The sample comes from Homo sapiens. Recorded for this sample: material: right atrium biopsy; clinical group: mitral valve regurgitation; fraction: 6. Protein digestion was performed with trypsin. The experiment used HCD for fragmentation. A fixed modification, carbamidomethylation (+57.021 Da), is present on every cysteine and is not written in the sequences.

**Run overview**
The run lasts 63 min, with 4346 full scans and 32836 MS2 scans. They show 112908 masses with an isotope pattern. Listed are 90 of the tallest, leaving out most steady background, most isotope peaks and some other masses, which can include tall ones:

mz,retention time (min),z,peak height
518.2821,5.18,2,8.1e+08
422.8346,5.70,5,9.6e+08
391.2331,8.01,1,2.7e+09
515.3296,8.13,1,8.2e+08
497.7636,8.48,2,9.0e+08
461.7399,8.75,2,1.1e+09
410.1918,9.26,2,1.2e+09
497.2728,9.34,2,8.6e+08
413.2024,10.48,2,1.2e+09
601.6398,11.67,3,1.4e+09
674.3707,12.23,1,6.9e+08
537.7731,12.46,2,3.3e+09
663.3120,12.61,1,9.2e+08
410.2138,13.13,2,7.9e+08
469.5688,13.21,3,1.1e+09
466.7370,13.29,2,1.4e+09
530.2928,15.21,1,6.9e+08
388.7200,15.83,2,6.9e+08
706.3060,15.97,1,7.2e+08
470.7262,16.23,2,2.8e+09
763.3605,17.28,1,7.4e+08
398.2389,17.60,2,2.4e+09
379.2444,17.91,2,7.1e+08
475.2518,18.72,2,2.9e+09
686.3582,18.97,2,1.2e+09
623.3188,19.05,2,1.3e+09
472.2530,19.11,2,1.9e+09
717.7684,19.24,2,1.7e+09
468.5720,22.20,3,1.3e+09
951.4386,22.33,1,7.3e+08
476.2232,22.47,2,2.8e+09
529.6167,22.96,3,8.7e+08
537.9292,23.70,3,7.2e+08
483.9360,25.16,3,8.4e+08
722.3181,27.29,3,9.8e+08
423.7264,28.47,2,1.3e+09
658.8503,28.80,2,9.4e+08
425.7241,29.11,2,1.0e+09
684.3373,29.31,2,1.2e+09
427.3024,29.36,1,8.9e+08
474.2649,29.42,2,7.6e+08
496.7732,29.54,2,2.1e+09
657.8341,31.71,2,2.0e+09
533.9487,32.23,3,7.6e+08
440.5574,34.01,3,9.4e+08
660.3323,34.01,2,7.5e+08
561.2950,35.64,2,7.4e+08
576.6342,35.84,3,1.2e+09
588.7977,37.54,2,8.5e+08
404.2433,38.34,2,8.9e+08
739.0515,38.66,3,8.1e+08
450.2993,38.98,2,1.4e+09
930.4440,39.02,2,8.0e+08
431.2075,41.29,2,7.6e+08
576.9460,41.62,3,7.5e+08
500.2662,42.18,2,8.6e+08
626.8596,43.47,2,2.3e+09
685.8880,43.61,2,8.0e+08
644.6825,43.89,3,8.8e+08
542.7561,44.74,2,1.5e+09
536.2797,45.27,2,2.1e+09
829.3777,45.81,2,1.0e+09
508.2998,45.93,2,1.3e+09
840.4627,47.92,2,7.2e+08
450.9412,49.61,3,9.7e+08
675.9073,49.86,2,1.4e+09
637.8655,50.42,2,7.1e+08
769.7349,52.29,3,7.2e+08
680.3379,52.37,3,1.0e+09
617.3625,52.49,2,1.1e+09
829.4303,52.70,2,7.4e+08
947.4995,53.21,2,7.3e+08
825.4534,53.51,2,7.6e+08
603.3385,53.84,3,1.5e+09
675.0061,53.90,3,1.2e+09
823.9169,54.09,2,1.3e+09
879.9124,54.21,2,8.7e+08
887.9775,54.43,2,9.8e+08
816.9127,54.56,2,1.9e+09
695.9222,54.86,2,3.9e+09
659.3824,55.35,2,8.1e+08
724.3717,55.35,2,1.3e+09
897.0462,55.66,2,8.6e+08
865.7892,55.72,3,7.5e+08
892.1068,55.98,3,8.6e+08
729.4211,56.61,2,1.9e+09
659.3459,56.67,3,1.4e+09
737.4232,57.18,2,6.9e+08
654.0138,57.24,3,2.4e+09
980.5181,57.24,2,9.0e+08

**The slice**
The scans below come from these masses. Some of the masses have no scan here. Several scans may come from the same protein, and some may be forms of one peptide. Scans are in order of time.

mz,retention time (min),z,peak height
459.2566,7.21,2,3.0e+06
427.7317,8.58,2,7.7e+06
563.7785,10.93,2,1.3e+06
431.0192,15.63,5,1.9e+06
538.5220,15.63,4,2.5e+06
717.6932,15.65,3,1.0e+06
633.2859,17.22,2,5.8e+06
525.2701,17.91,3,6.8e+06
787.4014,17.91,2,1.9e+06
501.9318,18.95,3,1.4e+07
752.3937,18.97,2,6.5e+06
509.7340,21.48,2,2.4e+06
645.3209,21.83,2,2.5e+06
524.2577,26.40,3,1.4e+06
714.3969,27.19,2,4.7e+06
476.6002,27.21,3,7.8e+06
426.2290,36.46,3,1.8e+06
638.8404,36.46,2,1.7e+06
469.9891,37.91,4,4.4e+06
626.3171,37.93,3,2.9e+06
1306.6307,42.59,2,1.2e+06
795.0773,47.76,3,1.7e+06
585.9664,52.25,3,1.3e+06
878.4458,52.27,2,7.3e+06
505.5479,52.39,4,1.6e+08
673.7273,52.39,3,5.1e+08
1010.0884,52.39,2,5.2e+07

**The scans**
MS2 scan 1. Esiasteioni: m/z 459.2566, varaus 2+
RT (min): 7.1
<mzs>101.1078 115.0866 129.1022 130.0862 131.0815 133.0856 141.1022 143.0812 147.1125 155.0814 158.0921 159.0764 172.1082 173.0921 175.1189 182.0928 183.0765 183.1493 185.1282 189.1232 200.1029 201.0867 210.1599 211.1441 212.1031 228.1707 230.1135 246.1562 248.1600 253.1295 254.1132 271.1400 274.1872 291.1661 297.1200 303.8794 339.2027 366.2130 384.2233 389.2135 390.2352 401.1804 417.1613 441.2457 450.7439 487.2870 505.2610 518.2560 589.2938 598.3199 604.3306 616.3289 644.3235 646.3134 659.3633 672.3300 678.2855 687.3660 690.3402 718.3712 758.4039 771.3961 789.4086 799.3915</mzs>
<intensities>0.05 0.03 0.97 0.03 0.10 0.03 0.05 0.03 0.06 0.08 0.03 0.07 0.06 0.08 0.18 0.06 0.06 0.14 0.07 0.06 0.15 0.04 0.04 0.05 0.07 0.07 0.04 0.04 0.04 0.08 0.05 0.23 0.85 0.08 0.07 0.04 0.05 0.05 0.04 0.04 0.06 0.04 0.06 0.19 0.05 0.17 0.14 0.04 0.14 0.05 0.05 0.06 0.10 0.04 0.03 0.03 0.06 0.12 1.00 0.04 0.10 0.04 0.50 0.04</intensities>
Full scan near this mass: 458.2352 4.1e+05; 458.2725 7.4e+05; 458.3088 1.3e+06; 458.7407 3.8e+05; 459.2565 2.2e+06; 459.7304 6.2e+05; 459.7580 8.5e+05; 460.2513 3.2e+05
ID: KVTAQ[Deamidated]DVR (almost certain, 99%)
Identified fragments:
| m/z | ion |
|---|---|
| 175.1189 | y1 |
| 274.1872 | y2 |
| 389.2135 | y3 |
| 518.2560 | y4 |
| 589.2938 | y5 |
| 690.3402 | y6 |
| 789.4086 | y7 |
| 228.1707 | b2 |
| 644.3235 | b6 |
| 158.0921 | y1-17 |
| 672.3300 | y6-18 |
| 771.3961 | y7-18 |
| 210.1599 | b2-18 |
| 211.1441 | b2-17 |
| 101.1078 | a1 |
| 616.3289 | a6 |
| 450.7439 | parent-17^2+ |
| 155.0814 | int. TA-18 |
| 173.0921 | int. TA |
| 201.0867 | int. AQ[Deamidated] |
| 417.1613 | int. TAQ[Deamidated]D |

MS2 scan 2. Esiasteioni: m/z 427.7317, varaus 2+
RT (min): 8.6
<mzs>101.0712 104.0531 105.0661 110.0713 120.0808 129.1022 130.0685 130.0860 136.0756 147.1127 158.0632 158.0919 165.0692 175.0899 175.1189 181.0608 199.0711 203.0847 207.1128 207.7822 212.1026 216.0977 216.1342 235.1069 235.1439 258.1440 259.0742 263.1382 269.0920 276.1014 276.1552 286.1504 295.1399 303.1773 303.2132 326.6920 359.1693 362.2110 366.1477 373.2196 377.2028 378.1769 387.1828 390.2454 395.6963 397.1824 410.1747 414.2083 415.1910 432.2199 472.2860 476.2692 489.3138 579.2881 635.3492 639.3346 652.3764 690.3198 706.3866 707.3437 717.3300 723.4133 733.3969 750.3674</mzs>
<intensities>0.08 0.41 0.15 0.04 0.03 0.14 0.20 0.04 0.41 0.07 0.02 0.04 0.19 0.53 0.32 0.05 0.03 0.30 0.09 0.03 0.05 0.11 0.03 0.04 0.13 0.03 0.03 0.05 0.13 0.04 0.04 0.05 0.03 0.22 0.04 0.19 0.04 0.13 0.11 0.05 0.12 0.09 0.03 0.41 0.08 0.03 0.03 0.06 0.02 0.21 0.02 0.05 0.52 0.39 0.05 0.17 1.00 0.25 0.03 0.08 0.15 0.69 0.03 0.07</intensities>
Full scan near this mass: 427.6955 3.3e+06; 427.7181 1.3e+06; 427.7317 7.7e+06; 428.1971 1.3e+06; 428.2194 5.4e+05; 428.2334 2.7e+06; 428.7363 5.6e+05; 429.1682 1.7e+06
ID: MAYVSKR (almost certain, 99%)
Identified fragments:
| m/z | ion |
|---|---|
| 175.1189 | y1 |
| 303.2132 | y2 |
| 390.2454 | y3 |
| 489.3138 | y4 |
| 652.3764 | y5 |
| 326.6920 | y5^2+ |
| 723.4133 | y6 |
| 362.2110 | y6^2+ |
| 203.0847 | b2 |
| 366.1477 | b3 |
| 158.0919 | y1-17 |
| 373.2196 | y3-17 |
| 472.2860 | y4-17 |
| 635.3492 | y5-17 |
| 706.3866 | y6-17 |
| 175.0899 | a2 |
| 207.1128 | int. AY-28 |
| 216.1342 | int. SK |
| 235.1069 | int. AY |
| 235.1439 | int. YV-28 |
| 263.1382 | int. YV |
| 104.0531 | immonium M |
| 136.0756 | immonium Y |

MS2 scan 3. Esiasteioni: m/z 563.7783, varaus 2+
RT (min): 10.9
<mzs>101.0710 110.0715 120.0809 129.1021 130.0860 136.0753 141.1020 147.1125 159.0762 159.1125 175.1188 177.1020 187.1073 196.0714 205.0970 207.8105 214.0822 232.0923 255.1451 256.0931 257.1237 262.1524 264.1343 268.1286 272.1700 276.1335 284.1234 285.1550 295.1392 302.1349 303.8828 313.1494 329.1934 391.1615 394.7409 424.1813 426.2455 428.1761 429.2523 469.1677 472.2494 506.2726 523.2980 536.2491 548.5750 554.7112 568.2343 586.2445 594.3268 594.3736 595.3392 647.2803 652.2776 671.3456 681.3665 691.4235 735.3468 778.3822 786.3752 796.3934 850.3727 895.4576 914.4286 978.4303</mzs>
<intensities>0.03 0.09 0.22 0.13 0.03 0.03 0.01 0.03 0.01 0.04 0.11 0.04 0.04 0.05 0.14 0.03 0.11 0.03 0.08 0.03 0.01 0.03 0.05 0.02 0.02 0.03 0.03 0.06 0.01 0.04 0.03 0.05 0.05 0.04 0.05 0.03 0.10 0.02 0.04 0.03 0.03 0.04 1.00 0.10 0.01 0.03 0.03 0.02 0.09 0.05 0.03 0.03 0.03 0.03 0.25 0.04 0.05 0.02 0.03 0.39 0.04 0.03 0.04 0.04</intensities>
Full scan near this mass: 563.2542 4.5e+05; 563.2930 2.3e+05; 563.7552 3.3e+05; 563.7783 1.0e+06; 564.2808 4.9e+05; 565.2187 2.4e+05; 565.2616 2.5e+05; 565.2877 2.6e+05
ID: GSSVDSAPPPGR (almost certain, 98%)
Identified fragments:
| m/z | ion |
|---|---|
| 175.1188 | y1 |
| 329.1934 | y3 |
| 426.2455 | y4 |
| 523.2980 | y5 |
| 681.3665 | y7 |
| 796.3934 | y8 |
| 895.4576 | y9 |
| 232.0923 | b3 |
| 506.2726 | y5-17 |
| 778.3822 | y8-18 |
| 214.0822 | b3-18 |
| 313.1494 | b4-18 |
| 428.1761 | b5-18 |
| 586.2445 | b7-18 |
| 159.0762 | int. SA |
| 159.1125 | int. SV-28 |
| 187.1073 | int. SV |
| 284.1234 | int. SVD-18 |
| 302.1349 | int. SVD |

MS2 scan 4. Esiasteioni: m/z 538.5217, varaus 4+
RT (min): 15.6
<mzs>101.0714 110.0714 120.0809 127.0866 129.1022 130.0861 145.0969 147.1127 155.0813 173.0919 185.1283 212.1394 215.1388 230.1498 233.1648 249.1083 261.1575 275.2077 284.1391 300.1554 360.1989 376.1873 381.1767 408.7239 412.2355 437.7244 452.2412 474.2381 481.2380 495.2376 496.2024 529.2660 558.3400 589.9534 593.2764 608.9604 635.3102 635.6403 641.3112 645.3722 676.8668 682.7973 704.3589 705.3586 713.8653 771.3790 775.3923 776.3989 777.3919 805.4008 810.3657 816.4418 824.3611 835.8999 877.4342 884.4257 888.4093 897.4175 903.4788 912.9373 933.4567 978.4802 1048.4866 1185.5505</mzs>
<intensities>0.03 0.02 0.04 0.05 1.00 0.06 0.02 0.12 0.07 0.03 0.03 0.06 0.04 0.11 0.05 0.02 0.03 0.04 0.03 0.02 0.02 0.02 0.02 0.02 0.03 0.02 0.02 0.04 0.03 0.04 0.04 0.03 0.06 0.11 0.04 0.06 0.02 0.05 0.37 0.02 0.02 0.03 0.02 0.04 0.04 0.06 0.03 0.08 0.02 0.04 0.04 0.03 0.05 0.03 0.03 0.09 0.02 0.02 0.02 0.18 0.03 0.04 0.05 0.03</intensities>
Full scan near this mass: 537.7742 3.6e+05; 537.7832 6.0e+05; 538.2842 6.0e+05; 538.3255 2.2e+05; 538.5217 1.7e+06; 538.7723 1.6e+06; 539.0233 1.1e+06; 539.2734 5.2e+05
ID: TKPGPEDKLHDQCSPWKK (almost certain, 99%)
Identified fragments:
| m/z | ion |
|---|---|
| 147.1127 | y1 |
| 275.2077 | y2 |
| 558.3400 | y4 |
| 645.3722 | y5 |
| 805.4008 | y6 |
| 933.4567 | y7 |
| 1048.4866 | y8 |
| 1185.5505 | y9 |
| 593.2764 | y9^2+ |
| 713.8653 | y11^2+ |
| 771.3790 | y12^2+ |
| 835.8999 | y13^2+ |
| 884.4257 | y14^2+ |
| 589.9534 | y14^3+ |
| 912.9373 | y15^2+ |
| 608.9604 | y15^3+ |
| 641.3112 | y16^3+ |
| 481.2380 | y16^4+ |
| 230.1498 | b2 |
| 129.1022 | y1-18 |
| 130.0861 | y1-17 |
| 705.3586 | y11-17^2+ |
| 212.1394 | b2-18 |
| 127.0866 | int. PG-28 |
| 155.0813 | int. PG |
| 284.1391 | int. PW |
| 381.1767 | int. PGPE |
| 412.2355 | int. PWK |
| 496.2024 | int. PGPED |
| 101.0714 | immonium Q |
| 110.0714 | immonium H |

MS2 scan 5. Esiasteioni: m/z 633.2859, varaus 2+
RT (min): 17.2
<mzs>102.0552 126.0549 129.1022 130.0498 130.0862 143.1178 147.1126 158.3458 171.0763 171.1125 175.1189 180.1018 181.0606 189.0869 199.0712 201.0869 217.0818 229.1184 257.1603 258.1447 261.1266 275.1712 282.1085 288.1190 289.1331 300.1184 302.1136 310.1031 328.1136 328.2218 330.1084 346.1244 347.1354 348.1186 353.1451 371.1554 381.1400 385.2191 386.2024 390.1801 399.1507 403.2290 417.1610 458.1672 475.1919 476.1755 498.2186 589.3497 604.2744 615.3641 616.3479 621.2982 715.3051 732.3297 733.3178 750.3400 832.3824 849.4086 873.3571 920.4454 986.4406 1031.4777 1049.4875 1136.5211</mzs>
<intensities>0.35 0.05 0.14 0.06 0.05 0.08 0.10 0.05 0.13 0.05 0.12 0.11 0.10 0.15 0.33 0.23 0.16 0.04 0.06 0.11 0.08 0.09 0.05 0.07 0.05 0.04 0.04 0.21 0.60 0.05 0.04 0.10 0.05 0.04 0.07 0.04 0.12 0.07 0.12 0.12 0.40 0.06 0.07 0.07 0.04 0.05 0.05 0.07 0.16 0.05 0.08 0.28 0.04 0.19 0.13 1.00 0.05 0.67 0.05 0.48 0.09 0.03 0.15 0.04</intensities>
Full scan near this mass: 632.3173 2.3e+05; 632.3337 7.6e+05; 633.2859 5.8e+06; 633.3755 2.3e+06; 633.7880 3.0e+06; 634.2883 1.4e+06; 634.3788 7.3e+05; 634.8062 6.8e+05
ID: ESEAVEW[Dioxidation]QQK (highly likely, 90%)
Identified fragments:
| m/z | ion |
|---|---|
| 147.1126 | y1 |
| 275.1712 | y2 |
| 403.2290 | y3 |
| 621.2982 | y4 |
| 750.3400 | y5 |
| 849.4086 | y6 |
| 920.4454 | y7 |
| 1049.4875 | y8 |
| 1136.5211 | y9 |
| 217.0818 | b2 |
| 346.1244 | b3 |
| 417.1610 | b4 |
| 129.1022 | y1-18 |
| 130.0862 | y1-17 |
| 257.1603 | y2-18 |
| 258.1447 | y2-17 |
| 385.2191 | y3-18 |
| 386.2024 | y3-17 |
| 604.2744 | y4-17 |
| 732.3297 | y5-18 |
| 733.3178 | y5-17 |
| 832.3824 | y6-17 |
| 1031.4777 | y8-18 |
| 199.0712 | b2-18 |
| 328.1136 | b3-18 |
| 399.1507 | b4-18 |
| 498.2186 | b5-18 |
| 102.0552 | a1 |
| 189.0869 | a2 |
| 143.1178 | int. AV-28 |
| 171.1125 | int. AV |
| 201.0869 | int. EA |
| 229.1184 | int. VE |
| 288.1190 | int. SEA |
| 330.1084 | int. EW[Dioxidation]-18 |
| 347.1354 | int. W[Dioxidation]Q |
| 348.1186 | int. EW[Dioxidation] |
| 458.1672 | int. EW[Dioxidation]Q-18 |
| 475.1919 | int. W[Dioxidation]QQ |
| 476.1755 | int. EW[Dioxidation]Q |

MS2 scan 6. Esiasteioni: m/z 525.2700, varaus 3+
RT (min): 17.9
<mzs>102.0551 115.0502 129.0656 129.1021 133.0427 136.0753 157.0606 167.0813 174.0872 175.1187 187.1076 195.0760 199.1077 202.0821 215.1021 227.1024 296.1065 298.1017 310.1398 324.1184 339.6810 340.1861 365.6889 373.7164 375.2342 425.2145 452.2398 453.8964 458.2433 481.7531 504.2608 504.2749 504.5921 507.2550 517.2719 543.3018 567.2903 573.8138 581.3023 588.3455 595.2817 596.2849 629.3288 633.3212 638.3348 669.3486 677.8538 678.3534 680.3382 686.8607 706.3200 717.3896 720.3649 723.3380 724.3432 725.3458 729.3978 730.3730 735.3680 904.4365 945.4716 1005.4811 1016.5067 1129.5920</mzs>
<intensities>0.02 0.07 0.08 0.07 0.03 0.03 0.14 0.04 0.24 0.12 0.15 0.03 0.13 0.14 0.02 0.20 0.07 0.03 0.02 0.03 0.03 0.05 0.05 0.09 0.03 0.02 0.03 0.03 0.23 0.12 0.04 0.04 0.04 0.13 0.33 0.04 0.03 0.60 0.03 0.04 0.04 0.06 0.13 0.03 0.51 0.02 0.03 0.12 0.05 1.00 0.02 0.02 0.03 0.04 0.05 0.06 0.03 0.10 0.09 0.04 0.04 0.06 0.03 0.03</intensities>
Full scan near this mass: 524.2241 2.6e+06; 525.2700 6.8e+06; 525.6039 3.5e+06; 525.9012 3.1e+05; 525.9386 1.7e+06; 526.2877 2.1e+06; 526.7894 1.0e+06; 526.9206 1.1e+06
ID: NSPELASESVTQRR (almost certain, 99%)
Identified fragments:
| m/z | ion |
|---|---|
| 175.1187 | y1 |
| 373.7164 | y6^2+ |
| 481.7531 | y8^2+ |
| 517.2719 | y9^2+ |
| 573.8138 | y10^2+ |
| 638.3348 | y11^2+ |
| 686.8607 | y12^2+ |
| 458.2433 | y12^3+ |
| 730.3730 | y13^2+ |
| 202.0821 | b2 |
| 543.3018 | y4-17 |
| 729.3978 | y6-17 |
| 945.4716 | y8-17 |
| 1016.5067 | y9-17 |
| 1129.5920 | y10-17 |
| 629.3288 | y11-18^2+ |
| 677.8538 | y12-18^2+ |
| 678.3534 | y12-17^2+ |
| 174.0872 | a2 |
| 187.1076 | int. SV |
| 199.1077 | int. PE-28 |
| 227.1024 | int. PE |
| 340.1861 | int. PEL |
| 102.0551 | immonium E |

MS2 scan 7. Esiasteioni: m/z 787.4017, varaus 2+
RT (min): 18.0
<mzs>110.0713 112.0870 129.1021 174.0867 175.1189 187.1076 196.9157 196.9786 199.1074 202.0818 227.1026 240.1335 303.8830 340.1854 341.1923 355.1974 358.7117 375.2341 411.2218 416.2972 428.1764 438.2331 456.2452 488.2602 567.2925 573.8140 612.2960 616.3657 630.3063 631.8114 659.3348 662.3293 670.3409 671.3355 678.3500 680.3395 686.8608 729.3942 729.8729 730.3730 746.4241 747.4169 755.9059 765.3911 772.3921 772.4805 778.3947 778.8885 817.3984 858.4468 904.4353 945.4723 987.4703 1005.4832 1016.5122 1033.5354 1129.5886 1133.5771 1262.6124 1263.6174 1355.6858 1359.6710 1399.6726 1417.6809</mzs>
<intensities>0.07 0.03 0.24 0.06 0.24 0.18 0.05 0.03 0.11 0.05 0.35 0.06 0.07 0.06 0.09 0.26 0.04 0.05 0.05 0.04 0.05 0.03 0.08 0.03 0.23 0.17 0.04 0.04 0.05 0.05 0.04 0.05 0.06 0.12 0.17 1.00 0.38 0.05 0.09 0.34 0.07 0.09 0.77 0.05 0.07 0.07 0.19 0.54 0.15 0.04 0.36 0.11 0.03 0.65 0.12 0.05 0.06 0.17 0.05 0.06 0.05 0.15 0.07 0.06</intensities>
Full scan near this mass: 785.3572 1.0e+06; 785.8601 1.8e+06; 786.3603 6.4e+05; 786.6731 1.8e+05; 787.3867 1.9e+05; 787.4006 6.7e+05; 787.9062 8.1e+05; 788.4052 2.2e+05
Same neutral mass as scan 6, in a different charge state and at about the same time. The peaks in common include scan 6's b2, y1, y10^2+, y12^2+ and y13^2+.
ID: NSPELASESVTQRR (almost certain, 99%)
Identified fragments:
| m/z | ion |
|---|---|
| 175.1189 | y1 |
| 746.4241 | y6 |
| 438.2331 | y7^2+ |
| 1033.5354 | y9 |
| 573.8140 | y10^2+ |
| 686.8608 | y12^2+ |
| 730.3730 | y13^2+ |
| 202.0818 | b2 |
| 428.1764 | b4 |
| 612.2960 | b6 |
| 1399.6726 | b13 |
| 729.3942 | y6-17 |
| 858.4468 | y7-17 |
| 945.4723 | y8-17 |
| 1016.5122 | y9-17 |
| 1129.5886 | y10-17 |
| 1355.6858 | y12-17 |
| 678.3500 | y12-17^2+ |
| 174.0867 | a2 |
| 778.3947 | parent-18^2+ |
| 778.8885 | parent-17^2+ |
| 340.1854 | int. PEL |
| 411.2218 | int. PELA |
| 112.0870 | immonium R-17 |

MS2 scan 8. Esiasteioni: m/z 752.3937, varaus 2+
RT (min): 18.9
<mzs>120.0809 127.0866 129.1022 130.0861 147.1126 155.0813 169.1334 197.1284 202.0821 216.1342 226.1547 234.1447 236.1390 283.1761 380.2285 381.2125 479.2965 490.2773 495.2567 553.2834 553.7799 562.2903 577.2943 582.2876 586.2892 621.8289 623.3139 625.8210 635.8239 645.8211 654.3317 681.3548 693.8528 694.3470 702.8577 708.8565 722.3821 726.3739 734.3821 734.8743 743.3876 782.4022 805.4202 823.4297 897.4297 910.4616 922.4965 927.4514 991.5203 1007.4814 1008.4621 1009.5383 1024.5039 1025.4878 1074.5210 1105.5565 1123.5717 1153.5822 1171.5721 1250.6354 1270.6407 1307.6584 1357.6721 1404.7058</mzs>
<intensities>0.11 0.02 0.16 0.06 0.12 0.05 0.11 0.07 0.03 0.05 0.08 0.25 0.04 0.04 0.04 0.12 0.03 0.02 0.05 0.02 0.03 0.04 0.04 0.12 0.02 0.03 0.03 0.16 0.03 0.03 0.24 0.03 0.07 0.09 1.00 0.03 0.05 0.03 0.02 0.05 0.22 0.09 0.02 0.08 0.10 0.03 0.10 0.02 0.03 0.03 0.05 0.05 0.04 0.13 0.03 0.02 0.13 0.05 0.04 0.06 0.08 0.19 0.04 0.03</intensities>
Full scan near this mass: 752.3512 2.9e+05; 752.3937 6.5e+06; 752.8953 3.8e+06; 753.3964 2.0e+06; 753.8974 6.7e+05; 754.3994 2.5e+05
ID: VPGPKQDTVSNFSK (almost certain, 99%)
Identified fragments:
| m/z | ion |
|---|---|
| 147.1126 | y1 |
| 234.1447 | y2 |
| 381.2125 | y3 |
| 495.2567 | y4 |
| 582.2876 | y5 |
| 681.3548 | y6 |
| 782.4022 | y7 |
| 897.4297 | y8 |
| 1025.4878 | y9 |
| 1153.5822 | y10 |
| 577.2943 | y10^2+ |
| 1250.6354 | y11 |
| 625.8210 | y11^2+ |
| 1307.6584 | y12 |
| 654.3317 | y12^2+ |
| 1404.7058 | y13 |
| 702.8577 | y13^2+ |
| 197.1284 | b2 |
| 479.2965 | b5 |
| 722.3821 | b7 |
| 823.4297 | b8 |
| 922.4965 | b9 |
| 1009.5383 | b10 |
| 1123.5717 | b11 |
| 562.2903 | b11^2+ |
| 1270.6407 | b12 |
| 635.8239 | b12^2+ |
| 1357.6721 | b13 |
| 129.1022 | y1-18 |
| 130.0861 | y1-17 |
| 216.1342 | y2-18 |
| 1007.4814 | y9-18 |
| 1008.4621 | y9-17 |
| 645.8211 | y12-17^2+ |
| 693.8528 | y13-18^2+ |
| 694.3470 | y13-17^2+ |
| 236.1390 | b3-18 |
| 805.4202 | b8-18 |
| 991.5203 | b10-18 |
| 1105.5565 | b11-18 |
| 553.2834 | b11-18^2+ |
| 553.7799 | b11-17^2+ |
| 169.1334 | a2 |
| 226.1547 | a3 |
| 743.3876 | parent-18^2+ |
| 127.0866 | int. PG-28 |
| 155.0813 | int. PG |
| 202.0821 | int. SN |
| 283.1761 | int. GPK |
| 380.2285 | int. PGPK |
| 623.3139 | int. PGPKQD |
| 120.0809 | immonium F |

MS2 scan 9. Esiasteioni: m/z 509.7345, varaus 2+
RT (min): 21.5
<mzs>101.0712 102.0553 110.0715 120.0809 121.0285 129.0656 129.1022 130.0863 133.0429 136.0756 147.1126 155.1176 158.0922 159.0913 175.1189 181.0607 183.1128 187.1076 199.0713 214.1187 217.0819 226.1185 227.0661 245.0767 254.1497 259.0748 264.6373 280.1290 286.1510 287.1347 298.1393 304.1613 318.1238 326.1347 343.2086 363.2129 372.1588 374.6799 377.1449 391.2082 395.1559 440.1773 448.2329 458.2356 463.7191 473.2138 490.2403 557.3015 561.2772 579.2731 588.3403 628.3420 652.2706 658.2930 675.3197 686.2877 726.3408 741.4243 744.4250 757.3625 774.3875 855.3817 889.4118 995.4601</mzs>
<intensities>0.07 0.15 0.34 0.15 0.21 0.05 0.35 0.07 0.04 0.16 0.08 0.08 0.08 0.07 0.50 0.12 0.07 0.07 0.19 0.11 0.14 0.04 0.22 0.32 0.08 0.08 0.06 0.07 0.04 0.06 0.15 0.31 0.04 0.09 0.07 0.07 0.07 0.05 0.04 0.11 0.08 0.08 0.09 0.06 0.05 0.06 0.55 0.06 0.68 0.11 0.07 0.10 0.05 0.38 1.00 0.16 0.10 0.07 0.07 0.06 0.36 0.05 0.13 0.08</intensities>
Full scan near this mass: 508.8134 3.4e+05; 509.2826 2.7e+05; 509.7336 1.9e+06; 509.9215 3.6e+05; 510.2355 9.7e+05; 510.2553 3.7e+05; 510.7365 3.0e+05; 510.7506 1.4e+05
ID: EDVNAWER (almost certain, 99%)
Identified fragments:
| m/z | ion |
|---|---|
| 175.1189 | y1 |
| 304.1613 | y2 |
| 490.2403 | y3 |
| 561.2772 | y4 |
| 675.3197 | y5 |
| 774.3875 | y6 |
| 889.4118 | y7 |
| 245.0767 | b2 |
| 158.0922 | y1-17 |
| 286.1510 | y2-18 |
| 287.1347 | y2-17 |
| 473.2138 | y3-17 |
| 658.2930 | y5-17 |
| 757.3625 | y6-17 |
| 227.0661 | b2-18 |
| 326.1347 | b3-18 |
| 440.1773 | b4-18 |
| 102.0553 | a1 |
| 217.0819 | a2 |
| 214.1187 | int. VN |
| 159.0913 | immonium W |

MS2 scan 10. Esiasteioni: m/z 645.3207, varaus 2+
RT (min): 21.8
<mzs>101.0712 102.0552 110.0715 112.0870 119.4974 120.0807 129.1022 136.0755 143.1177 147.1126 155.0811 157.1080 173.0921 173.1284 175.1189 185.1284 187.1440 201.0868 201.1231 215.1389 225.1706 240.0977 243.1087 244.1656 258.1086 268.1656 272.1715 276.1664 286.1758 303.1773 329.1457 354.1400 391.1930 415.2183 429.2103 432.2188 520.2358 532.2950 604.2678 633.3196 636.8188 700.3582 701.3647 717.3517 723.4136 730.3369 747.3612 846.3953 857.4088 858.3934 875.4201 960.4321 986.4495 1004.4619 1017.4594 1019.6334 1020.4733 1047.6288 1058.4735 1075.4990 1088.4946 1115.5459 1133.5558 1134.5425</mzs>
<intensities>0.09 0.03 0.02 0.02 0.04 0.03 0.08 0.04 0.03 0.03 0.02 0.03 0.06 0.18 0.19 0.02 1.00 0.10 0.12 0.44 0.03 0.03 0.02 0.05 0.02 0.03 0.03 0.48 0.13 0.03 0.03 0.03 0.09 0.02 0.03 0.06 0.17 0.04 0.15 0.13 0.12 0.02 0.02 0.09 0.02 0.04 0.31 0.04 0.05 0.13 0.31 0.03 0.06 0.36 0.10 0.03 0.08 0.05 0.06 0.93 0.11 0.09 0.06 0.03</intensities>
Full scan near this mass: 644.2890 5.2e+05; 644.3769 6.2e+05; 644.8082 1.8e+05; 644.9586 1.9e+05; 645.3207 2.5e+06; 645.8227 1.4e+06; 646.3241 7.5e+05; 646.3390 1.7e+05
ID: TLAEQNLEDTR (almost certain, 99%)
Identified fragments:
| m/z | ion |
|---|---|
| 175.1189 | y1 |
| 276.1664 | y2 |
| 391.1930 | y3 |
| 520.2358 | y4 |
| 633.3196 | y5 |
| 747.3612 | y6 |
| 875.4201 | y7 |
| 1004.4619 | y8 |
| 1075.4990 | y9 |
| 215.1389 | b2 |
| 286.1758 | b3 |
| 415.2183 | b4 |
| 157.1080 | y1-18 |
| 730.3369 | y6-17 |
| 857.4088 | y7-18 |
| 858.3934 | y7-17 |
| 429.2103 | y7-18^2+ |
| 986.4495 | y8-18 |
| 1058.4735 | y9-17 |
| 268.1656 | b3-18 |
| 187.1440 | a2 |
| 173.0921 | int. AE-28 |
| 185.1284 | int. LA |
| 201.0868 | int. AE |
| 240.0977 | int. EQ-18 |
| 243.1087 | int. QN |
| 258.1086 | int. EQ |
| 329.1457 | int. AEQ |
| 101.0712 | immonium Q |
| 102.0552 | immonium E |
| 112.0870 | immonium R-17 |
Apparently also in the isolation window: RLPENLYNDR (2+, m/z 645.33): b6 723.4136, y8 1020.4733, b9 1115.5459, y9 1133.5558

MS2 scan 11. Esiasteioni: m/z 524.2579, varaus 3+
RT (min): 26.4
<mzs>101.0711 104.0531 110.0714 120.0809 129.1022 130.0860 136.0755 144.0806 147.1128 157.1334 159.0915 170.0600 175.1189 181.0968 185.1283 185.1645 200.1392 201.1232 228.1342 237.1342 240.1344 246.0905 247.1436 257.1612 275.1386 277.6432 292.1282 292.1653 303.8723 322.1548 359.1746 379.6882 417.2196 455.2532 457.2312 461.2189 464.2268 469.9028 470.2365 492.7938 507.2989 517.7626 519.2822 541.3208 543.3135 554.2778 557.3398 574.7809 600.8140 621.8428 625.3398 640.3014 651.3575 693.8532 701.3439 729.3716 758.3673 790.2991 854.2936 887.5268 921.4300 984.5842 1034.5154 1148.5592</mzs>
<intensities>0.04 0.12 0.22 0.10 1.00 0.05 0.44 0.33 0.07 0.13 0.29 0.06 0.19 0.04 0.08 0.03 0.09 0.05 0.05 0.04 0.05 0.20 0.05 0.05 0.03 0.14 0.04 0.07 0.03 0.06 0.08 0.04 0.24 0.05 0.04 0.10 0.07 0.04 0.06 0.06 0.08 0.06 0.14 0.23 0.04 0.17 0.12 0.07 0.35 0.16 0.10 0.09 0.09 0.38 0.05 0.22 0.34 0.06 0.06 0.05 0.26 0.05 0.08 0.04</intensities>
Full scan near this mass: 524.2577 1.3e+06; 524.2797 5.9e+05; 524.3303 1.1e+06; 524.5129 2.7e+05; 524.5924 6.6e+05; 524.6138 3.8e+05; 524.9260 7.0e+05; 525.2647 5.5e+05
ID: YKMNLYGFHGGQR (almost certain, 99%)
Identified fragments:
| m/z | ion |
|---|---|
| 175.1189 | y1 |
| 417.2196 | y4 |
| 554.2778 | y5 |
| 277.6432 | y5^2+ |
| 701.3439 | y6 |
| 758.3673 | y7 |
| 379.6882 | y7^2+ |
| 921.4300 | y8 |
| 461.2189 | y8^2+ |
| 1034.5154 | y9 |
| 517.7626 | y9^2+ |
| 1148.5592 | y10 |
| 574.7809 | y10^2+ |
| 640.3014 | y11^2+ |
| 469.9028 | y12^3+ |
| 292.1653 | b2 |
| 275.1386 | b2-17 |
| 359.1746 | int. MNL |
| 101.0711 | immonium Q |
| 104.0531 | immonium M |
| 110.0714 | immonium H |
| 120.0809 | immonium F |
| 136.0755 | immonium Y |
| 470.2365 | y12^3+ isotope |

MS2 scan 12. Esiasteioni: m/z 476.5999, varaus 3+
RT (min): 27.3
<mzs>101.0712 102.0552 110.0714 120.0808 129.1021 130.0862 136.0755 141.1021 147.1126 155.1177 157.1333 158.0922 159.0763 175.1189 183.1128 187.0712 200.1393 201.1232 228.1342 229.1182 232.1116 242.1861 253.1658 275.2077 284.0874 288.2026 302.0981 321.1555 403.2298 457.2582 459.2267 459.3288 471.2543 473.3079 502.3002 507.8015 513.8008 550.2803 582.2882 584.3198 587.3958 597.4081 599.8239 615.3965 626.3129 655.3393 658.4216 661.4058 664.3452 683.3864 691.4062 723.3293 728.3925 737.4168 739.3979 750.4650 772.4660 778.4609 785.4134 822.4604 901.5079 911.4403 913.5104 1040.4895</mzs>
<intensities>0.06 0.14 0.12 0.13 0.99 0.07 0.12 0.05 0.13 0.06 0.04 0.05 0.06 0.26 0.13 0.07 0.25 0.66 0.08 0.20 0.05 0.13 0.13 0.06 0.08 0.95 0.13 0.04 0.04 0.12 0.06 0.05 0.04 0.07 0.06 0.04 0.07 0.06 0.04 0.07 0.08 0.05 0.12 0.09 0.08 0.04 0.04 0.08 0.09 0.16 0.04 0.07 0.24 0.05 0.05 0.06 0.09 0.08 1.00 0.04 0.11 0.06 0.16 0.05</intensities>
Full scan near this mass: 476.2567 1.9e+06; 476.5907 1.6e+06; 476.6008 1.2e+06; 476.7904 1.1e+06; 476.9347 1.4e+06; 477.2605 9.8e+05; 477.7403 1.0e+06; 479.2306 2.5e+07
ID: NLDALENAQAIKK (highly likely, 90%)
Identified fragments:
| m/z | ion |
|---|---|
| 147.1126 | y1 |
| 275.2077 | y2 |
| 459.3288 | y4 |
| 658.4216 | y6 |
| 772.4660 | y7 |
| 901.5079 | y8 |
| 507.8015 | y9^2+ |
| 228.1342 | b2 |
| 129.1021 | y1-18 |
| 130.0862 | y1-17 |
| 200.1393 | a2 |
| 101.0712 | immonium Q |
| 102.0552 | immonium E |
Apparently also in the isolation window: VEGDLKGPEVDIR (3+, m/z 476.26): y1 175.1189, b2 229.1182, y2 288.2026, y3 403.2298, y4 502.3002, y6 728.3925, y7 785.4134, y8 913.5104

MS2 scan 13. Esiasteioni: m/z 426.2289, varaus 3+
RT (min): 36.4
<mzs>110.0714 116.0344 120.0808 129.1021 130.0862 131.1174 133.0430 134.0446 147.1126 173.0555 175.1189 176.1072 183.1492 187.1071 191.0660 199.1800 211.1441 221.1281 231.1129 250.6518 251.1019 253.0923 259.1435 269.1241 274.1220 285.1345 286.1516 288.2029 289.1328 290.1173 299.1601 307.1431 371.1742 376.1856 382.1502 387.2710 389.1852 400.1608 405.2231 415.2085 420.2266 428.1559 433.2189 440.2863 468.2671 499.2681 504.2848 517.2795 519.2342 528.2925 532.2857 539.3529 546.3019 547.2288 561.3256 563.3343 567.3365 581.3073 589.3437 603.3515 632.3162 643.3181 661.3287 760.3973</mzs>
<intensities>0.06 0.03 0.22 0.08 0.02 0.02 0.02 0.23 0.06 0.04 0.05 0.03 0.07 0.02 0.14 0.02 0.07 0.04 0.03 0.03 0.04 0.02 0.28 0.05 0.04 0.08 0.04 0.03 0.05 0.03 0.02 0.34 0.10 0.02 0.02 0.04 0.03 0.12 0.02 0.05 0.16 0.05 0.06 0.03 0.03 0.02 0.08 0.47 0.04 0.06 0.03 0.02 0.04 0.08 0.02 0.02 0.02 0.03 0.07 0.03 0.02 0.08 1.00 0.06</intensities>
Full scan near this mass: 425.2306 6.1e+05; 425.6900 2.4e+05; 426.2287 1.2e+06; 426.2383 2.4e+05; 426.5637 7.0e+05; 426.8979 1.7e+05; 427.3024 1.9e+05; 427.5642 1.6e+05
ID: ERFLDVPLCK (almost certain, 99%)
Identified fragments:
| m/z | ion |
|---|---|
| 147.1126 | y1 |
| 307.1431 | y2 |
| 420.2266 | y3 |
| 517.2795 | y4 |
| 259.1435 | y4^2+ |
| 286.1516 | b2 |
| 433.2189 | b3 |
| 546.3019 | b4 |
| 661.3287 | b5 |
| 760.3973 | b6 |
| 129.1021 | y1-18 |
| 130.0862 | y1-17 |
| 289.1328 | y2-18 |
| 290.1173 | y2-17 |
| 499.2681 | y4-18 |
| 269.1241 | b2-17 |
| 415.2085 | b3-18 |
| 528.2925 | b4-18 |
| 643.3181 | b5-18 |
| 405.2231 | a3 |
| 183.1492 | int. PL-28 |
| 211.1441 | int. PL |
| 274.1220 | int. LC |
| 371.1742 | int. PLC |
| 376.1856 | int. FLD |
| 532.2857 | int. RFLD |
| 120.0808 | immonium F |
| 133.0430 | immonium C(cam) |

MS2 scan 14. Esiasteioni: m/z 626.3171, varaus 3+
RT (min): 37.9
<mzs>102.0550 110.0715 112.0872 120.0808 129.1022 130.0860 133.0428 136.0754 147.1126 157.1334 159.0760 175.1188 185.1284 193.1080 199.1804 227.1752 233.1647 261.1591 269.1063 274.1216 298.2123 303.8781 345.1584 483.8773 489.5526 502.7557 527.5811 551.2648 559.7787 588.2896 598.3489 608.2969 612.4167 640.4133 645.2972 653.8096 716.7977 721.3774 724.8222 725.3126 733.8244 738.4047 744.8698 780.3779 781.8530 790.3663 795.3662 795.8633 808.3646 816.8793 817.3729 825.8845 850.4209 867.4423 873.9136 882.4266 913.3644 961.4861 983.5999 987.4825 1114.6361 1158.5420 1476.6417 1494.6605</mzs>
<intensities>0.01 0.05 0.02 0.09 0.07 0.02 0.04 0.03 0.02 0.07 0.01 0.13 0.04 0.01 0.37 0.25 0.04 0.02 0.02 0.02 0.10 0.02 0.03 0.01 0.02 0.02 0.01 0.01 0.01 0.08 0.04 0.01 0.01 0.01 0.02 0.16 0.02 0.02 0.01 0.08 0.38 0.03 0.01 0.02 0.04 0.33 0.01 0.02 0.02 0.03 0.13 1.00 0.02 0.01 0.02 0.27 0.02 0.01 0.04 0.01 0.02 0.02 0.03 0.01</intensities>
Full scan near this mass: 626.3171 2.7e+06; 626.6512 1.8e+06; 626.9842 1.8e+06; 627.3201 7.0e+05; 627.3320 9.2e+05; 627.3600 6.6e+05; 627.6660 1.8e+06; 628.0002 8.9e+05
ID: ILALCMGNHELYMRR (almost certain, 99%)
Identified fragments:
| m/z | ion |
|---|---|
| 175.1188 | y1 |
| 738.4047 | y5 |
| 867.4423 | y6 |
| 502.7557 | y7^2+ |
| 559.7787 | y8^2+ |
| 588.2896 | y9^2+ |
| 653.8096 | y10^2+ |
| 733.8244 | y11^2+ |
| 790.3663 | y12^2+ |
| 825.8845 | y13^2+ |
| 882.4266 | y14^2+ |
| 227.1752 | b2 |
| 298.2123 | b3 |
| 608.2969 | y4-17 |
| 721.3774 | y5-17 |
| 850.4209 | y6-17 |
| 987.4825 | y7-17 |
| 551.2648 | y8-17^2+ |
| 1158.5420 | y9-17 |
| 645.2972 | y10-17^2+ |
| 724.8222 | y11-18^2+ |
| 725.3126 | y11-17^2+ |
| 781.8530 | y12-17^2+ |
| 816.8793 | y13-18^2+ |
| 817.3729 | y13-17^2+ |
| 873.9136 | y14-17^2+ |
| 199.1804 | a2 |
| 157.1334 | int. LA-28 |
| 185.1284 | int. LA |
| 274.1216 | int. LC |
| 345.1584 | int. ALC |
| 102.0550 | immonium E |
| 110.0715 | immonium H |
| 112.0872 | immonium R-17 |
| 133.0428 | immonium C(cam) |
| 136.0754 | immonium Y |

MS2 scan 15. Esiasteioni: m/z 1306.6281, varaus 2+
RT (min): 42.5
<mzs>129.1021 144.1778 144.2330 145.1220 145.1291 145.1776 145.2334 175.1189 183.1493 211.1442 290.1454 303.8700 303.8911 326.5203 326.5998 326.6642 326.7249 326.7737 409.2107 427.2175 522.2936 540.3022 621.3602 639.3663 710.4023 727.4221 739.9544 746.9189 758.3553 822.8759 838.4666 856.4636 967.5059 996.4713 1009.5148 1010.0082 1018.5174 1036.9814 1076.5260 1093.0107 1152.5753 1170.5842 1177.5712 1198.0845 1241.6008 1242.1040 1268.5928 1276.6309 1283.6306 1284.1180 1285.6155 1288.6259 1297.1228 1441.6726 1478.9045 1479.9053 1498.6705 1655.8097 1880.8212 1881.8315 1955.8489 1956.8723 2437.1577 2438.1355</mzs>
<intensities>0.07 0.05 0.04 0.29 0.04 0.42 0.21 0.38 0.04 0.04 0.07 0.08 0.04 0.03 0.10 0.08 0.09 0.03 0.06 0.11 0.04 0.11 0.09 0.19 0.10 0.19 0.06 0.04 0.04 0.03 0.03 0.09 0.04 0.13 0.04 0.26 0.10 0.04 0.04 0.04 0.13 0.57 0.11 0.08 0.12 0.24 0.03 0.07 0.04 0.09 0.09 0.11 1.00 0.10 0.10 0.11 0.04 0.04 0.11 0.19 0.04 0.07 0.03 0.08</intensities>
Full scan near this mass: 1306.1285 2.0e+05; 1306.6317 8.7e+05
ID: ESPIIVAQEETEDANEEAPLRDR with an M+1 precursor (almost certain, 99%)
Identified fragments:
| m/z | ion |
|---|---|
| 175.1189 | y1 |
| 290.1454 | y2 |
| 727.4221 | y6 |
| 856.4636 | y7 |
| 1170.5842 | y10 |
| 1285.6155 | y11 |
| 758.3553 | y13^2+ |
| 822.8759 | y14^2+ |
| 1093.0107 | y19^2+ |
| 1198.0845 | y21^2+ |
| 1241.6008 | y22^2+ |
| 427.2175 | b4 |
| 540.3022 | b5 |
| 639.3663 | b6 |
| 710.4023 | b7 |
| 838.4666 | b8 |
| 967.5059 | b9 |
| 1441.6726 | b13 |
| 1955.8489 | b18 |
| 2437.1577 | b22 |
| 1152.5753 | y10-18 |
| 1268.5928 | y11-17 |
| 1498.6705 | y13-17 |
| 409.2107 | b4-18 |
| 522.2936 | b5-18 |
| 621.3602 | b6-18 |
| 1297.1228 | parent-18^2+ |
| 183.1493 | int. PI-28 |
| 211.1442 | int. PI |
| 1242.1040 | y22^2+ isotope |

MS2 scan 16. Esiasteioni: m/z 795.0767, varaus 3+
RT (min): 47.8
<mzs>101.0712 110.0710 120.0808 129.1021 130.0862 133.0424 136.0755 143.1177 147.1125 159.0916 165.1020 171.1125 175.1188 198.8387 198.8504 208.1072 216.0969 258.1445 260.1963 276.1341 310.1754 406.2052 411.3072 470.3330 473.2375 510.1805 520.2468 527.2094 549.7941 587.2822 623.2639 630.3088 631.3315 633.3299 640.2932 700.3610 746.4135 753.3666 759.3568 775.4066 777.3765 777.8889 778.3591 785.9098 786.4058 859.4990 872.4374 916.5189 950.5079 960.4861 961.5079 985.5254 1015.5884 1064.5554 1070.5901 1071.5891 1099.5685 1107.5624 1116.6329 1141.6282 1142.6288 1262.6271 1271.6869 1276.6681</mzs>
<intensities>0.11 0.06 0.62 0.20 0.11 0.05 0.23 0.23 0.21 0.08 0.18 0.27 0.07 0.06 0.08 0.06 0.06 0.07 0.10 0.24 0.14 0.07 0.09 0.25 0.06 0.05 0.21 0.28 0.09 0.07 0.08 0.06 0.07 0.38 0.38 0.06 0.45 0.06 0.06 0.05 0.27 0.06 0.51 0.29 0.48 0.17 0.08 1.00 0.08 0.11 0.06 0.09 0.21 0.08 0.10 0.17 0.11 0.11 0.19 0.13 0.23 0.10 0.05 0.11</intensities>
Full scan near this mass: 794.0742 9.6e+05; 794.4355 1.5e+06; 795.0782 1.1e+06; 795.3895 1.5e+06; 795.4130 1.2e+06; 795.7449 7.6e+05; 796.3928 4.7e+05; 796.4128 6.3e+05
ID: VASQNKFGQFCTVGILINSGSR (almost certain, 99%)
Identified fragments:
| m/z | ion |
|---|---|
| 175.1188 | y1 |
| 406.2052 | y4 |
| 520.2468 | y5 |
| 633.3299 | y6 |
| 746.4135 | y7 |
| 859.4990 | y8 |
| 916.5189 | y9 |
| 1015.5884 | y10 |
| 1116.6329 | y11 |
| 1276.6681 | y12 |
| 171.1125 | b2 |
| 258.1445 | b3 |
| 775.4066 | b7 |
| 960.4861 | b9 |
| 1107.5624 | b10 |
| 143.1177 | a2 |
| 216.0969 | int. SQ |
| 276.1341 | int. QF |
| 101.0712 | immonium Q |
| 120.0808 | immonium F |
| 133.0424 | immonium C(cam) |

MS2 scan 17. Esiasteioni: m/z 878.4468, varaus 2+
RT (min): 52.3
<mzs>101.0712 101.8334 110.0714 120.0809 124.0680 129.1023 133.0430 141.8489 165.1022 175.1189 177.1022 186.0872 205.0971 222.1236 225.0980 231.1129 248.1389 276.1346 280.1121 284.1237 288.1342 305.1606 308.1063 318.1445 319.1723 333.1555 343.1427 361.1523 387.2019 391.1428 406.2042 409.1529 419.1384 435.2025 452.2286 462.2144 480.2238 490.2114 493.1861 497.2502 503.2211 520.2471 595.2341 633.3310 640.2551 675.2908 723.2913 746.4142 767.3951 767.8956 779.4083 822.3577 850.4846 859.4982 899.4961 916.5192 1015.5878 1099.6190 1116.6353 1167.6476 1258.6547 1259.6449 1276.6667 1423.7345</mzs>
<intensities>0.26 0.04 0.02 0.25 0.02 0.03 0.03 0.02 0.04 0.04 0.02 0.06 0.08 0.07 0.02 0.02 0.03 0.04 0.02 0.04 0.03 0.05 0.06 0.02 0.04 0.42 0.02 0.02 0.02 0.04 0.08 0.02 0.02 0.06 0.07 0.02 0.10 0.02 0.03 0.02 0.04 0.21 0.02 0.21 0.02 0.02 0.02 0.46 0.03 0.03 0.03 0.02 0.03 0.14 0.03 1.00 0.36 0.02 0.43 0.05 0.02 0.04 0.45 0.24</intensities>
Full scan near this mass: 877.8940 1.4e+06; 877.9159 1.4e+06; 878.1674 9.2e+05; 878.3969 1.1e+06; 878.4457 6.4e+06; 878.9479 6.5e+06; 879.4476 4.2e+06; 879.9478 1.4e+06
Compared with scan 16, the neutral mass is about 627.33 Da lighter. Shared peaks include scan 16's y5, y6, y7, y8, y9, y10, y11 and y12. Moved by the same mass: scan 16's b9 to 333.1555 (b3 here), b10 to 480.2238 (b4 here).
ID: FGQFCTVGILINSGSR (almost certain, 99%)
Identified fragments:
| m/z | ion |
|---|---|
| 175.1189 | y1 |
| 319.1723 | y3 |
| 406.2042 | y4 |
| 520.2471 | y5 |
| 633.3310 | y6 |
| 746.4142 | y7 |
| 859.4982 | y8 |
| 916.5192 | y9 |
| 1015.5878 | y10 |
| 1116.6353 | y11 |
| 1276.6667 | y12 |
| 1423.7345 | y13 |
| 205.0971 | b2 |
| 333.1555 | b3 |
| 480.2238 | b4 |
| 640.2551 | b5 |
| 503.2211 | y5-17 |
| 899.4961 | y9-17 |
| 1099.6190 | y11-17 |
| 1258.6547 | y12-18 |
| 1259.6449 | y12-17 |
| 767.3951 | y14-18^2+ |
| 462.2144 | b4-18 |
| 723.2913 | b6-18 |
| 822.3577 | b7-18 |
| 177.1022 | a2 |
| 305.1606 | a3 |
| 452.2286 | a4 |
| 186.0872 | int. GQ |
| 248.1389 | int. QF-28 |
| 276.1346 | int. QF |
| 280.1121 | int. FC-28 |
| 308.1063 | int. FC |
| 343.1427 | int. CTV-18 |
| 361.1523 | int. CTV |
| 391.1428 | int. FCT-18 |
| 409.1529 | int. FCT |
| 493.1861 | int. GQFC |
| 101.0712 | immonium Q |
| 120.0809 | immonium F |
| 133.0430 | immonium C(cam) |
| 767.8956 | y14-18^2+ isotope |

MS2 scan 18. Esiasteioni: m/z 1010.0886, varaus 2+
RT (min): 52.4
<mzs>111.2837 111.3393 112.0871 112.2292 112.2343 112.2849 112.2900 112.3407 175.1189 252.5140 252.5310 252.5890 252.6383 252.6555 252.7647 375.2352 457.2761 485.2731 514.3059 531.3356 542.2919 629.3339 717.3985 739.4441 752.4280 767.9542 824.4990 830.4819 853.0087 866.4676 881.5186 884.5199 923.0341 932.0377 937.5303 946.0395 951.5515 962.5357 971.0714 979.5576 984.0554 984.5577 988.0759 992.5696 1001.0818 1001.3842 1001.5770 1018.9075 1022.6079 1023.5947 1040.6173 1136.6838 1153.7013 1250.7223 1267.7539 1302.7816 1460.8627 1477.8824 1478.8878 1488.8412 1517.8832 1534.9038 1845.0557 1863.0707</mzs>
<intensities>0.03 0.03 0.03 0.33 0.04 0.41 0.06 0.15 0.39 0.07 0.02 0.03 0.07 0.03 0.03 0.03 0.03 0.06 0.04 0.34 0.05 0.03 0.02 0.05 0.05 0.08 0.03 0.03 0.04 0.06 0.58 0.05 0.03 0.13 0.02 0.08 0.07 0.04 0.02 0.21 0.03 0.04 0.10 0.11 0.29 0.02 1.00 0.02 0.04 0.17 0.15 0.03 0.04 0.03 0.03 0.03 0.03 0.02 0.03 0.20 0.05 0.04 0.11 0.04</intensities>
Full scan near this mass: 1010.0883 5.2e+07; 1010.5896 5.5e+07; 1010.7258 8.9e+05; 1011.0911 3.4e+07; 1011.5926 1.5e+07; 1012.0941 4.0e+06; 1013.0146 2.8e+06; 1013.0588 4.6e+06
ID: KEGGLGPLNIPLLADVTRR (almost certain, 99%)
Identified fragments:
| m/z | ion |
|---|---|
| 175.1189 | y1 |
| 531.3356 | y4 |
| 717.3985 | y6 |
| 830.4819 | y7 |
| 1040.6173 | y9 |
| 1153.7013 | y10 |
| 1267.7539 | y11 |
| 1477.8824 | y13 |
| 739.4441 | y13^2+ |
| 1534.9038 | y14 |
| 767.9542 | y14^2+ |
| 824.4990 | y15^2+ |
| 853.0087 | y16^2+ |
| 881.5186 | y17^2+ |
| 946.0395 | y18^2+ |
| 485.2731 | b5 |
| 542.2919 | b6 |
| 752.4280 | b8 |
| 866.4676 | b9 |
| 979.5576 | b10 |
| 1302.7816 | b13 |
| 1488.8412 | b15 |
| 1845.0557 | b18 |
| 923.0341 | b18^2+ |
| 514.3059 | y4-17 |
| 629.3339 | y5-17 |
| 1022.6079 | y9-18 |
| 1023.5947 | y9-17 |
| 1136.6838 | y10-17 |
| 1250.7223 | y11-17 |
| 1460.8627 | y13-17 |
| 1517.8832 | y14-17 |
| 937.5303 | y18-17^2+ |
| 962.5357 | b10-17 |
| 457.2761 | a5 |
| 1001.0818 | parent-18^2+ |
| 1001.5770 | parent-17^2+ |
| 112.0871 | immonium R-17 |
| 1478.8878 | y13 isotope |

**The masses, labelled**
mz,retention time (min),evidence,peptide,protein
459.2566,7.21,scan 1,KVTAQ[Deamidated]DVR,MSN
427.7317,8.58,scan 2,MAYVSKR,SNTA1
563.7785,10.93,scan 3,GSSVDSAPPPGR,NLRX1
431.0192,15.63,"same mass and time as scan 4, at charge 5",TKPGPEDKLHDQCSPWKK,FOLR2
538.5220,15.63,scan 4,TKPGPEDKLHDQCSPWKK,FOLR2
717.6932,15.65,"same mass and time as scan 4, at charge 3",TKPGPEDKLHDQCSPWKK,FOLR2
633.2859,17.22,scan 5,ESEAVEW[Dioxidation]QQK,MSN
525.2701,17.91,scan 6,NSPELASESVTQRR,SVIL
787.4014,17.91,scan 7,NSPELASESVTQRR,SVIL
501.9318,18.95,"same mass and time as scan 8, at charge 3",VPGPKQDTVSNFSK,CRAT
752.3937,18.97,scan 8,VPGPKQDTVSNFSK,CRAT
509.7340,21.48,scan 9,EDVNAWER,AASS
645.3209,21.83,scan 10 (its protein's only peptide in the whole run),TLAEQNLEDTR,GOLGA1 (rests on one peptide)
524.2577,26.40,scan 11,YKMNLYGFHGGQR,TNXB
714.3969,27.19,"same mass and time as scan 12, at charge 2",NLDALENAQAIKK,NLRX1
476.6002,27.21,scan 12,NLDALENAQAIKK,NLRX1
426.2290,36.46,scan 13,ERFLDVPLCK,FOLR2
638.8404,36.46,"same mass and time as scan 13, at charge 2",ERFLDVPLCK,FOLR2
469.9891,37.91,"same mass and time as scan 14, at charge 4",ILALCMGNHELYMRR,MSN (or a close relative)
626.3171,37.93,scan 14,ILALCMGNHELYMRR,MSN (or a close relative)
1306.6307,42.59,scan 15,ESPIIVAQEETEDANEEAPLRDR with an M+1 precursor,a variant or close relative of SRL
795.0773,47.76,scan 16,VASQNKFGQFCTVGILINSGSR,PMPCA
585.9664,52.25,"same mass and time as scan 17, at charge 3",FGQFCTVGILINSGSR,PMPCA
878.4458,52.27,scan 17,FGQFCTVGILINSGSR,PMPCA
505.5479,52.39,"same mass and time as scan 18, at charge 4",KEGGLGPLNIPLLADVTRR,PRDX2
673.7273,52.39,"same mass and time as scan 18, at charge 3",KEGGLGPLNIPLLADVTRR,PRDX2
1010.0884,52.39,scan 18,KEGGLGPLNIPLLADVTRR,PRDX2

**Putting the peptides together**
- Scans 1, 5 and 14: 3 peptides of Moesin (MSN, P26038). These scans cover residues 64-71, 280-294 and 439-448 of its 577 residues. 1 of the peptides could also come from a close relative.
- Scans 3 and 12: 2 peptides of NLR family member X1 (NLRX1, Q86UT6). These scans cover residues 54-65 and 648-660 of its 975 residues.
- Scans 4 and 13: 2 peptides of Folate receptor beta (FOLR2, P14207). These scans cover residues 39-56 and 121-130 of its 255 residues.
- Scans 16 and 17: 2 peptides of Mitochondrial-processing peptidase subunit alpha (PMPCA, Q10713). These scans cover residues 78-99 of its 525 residues.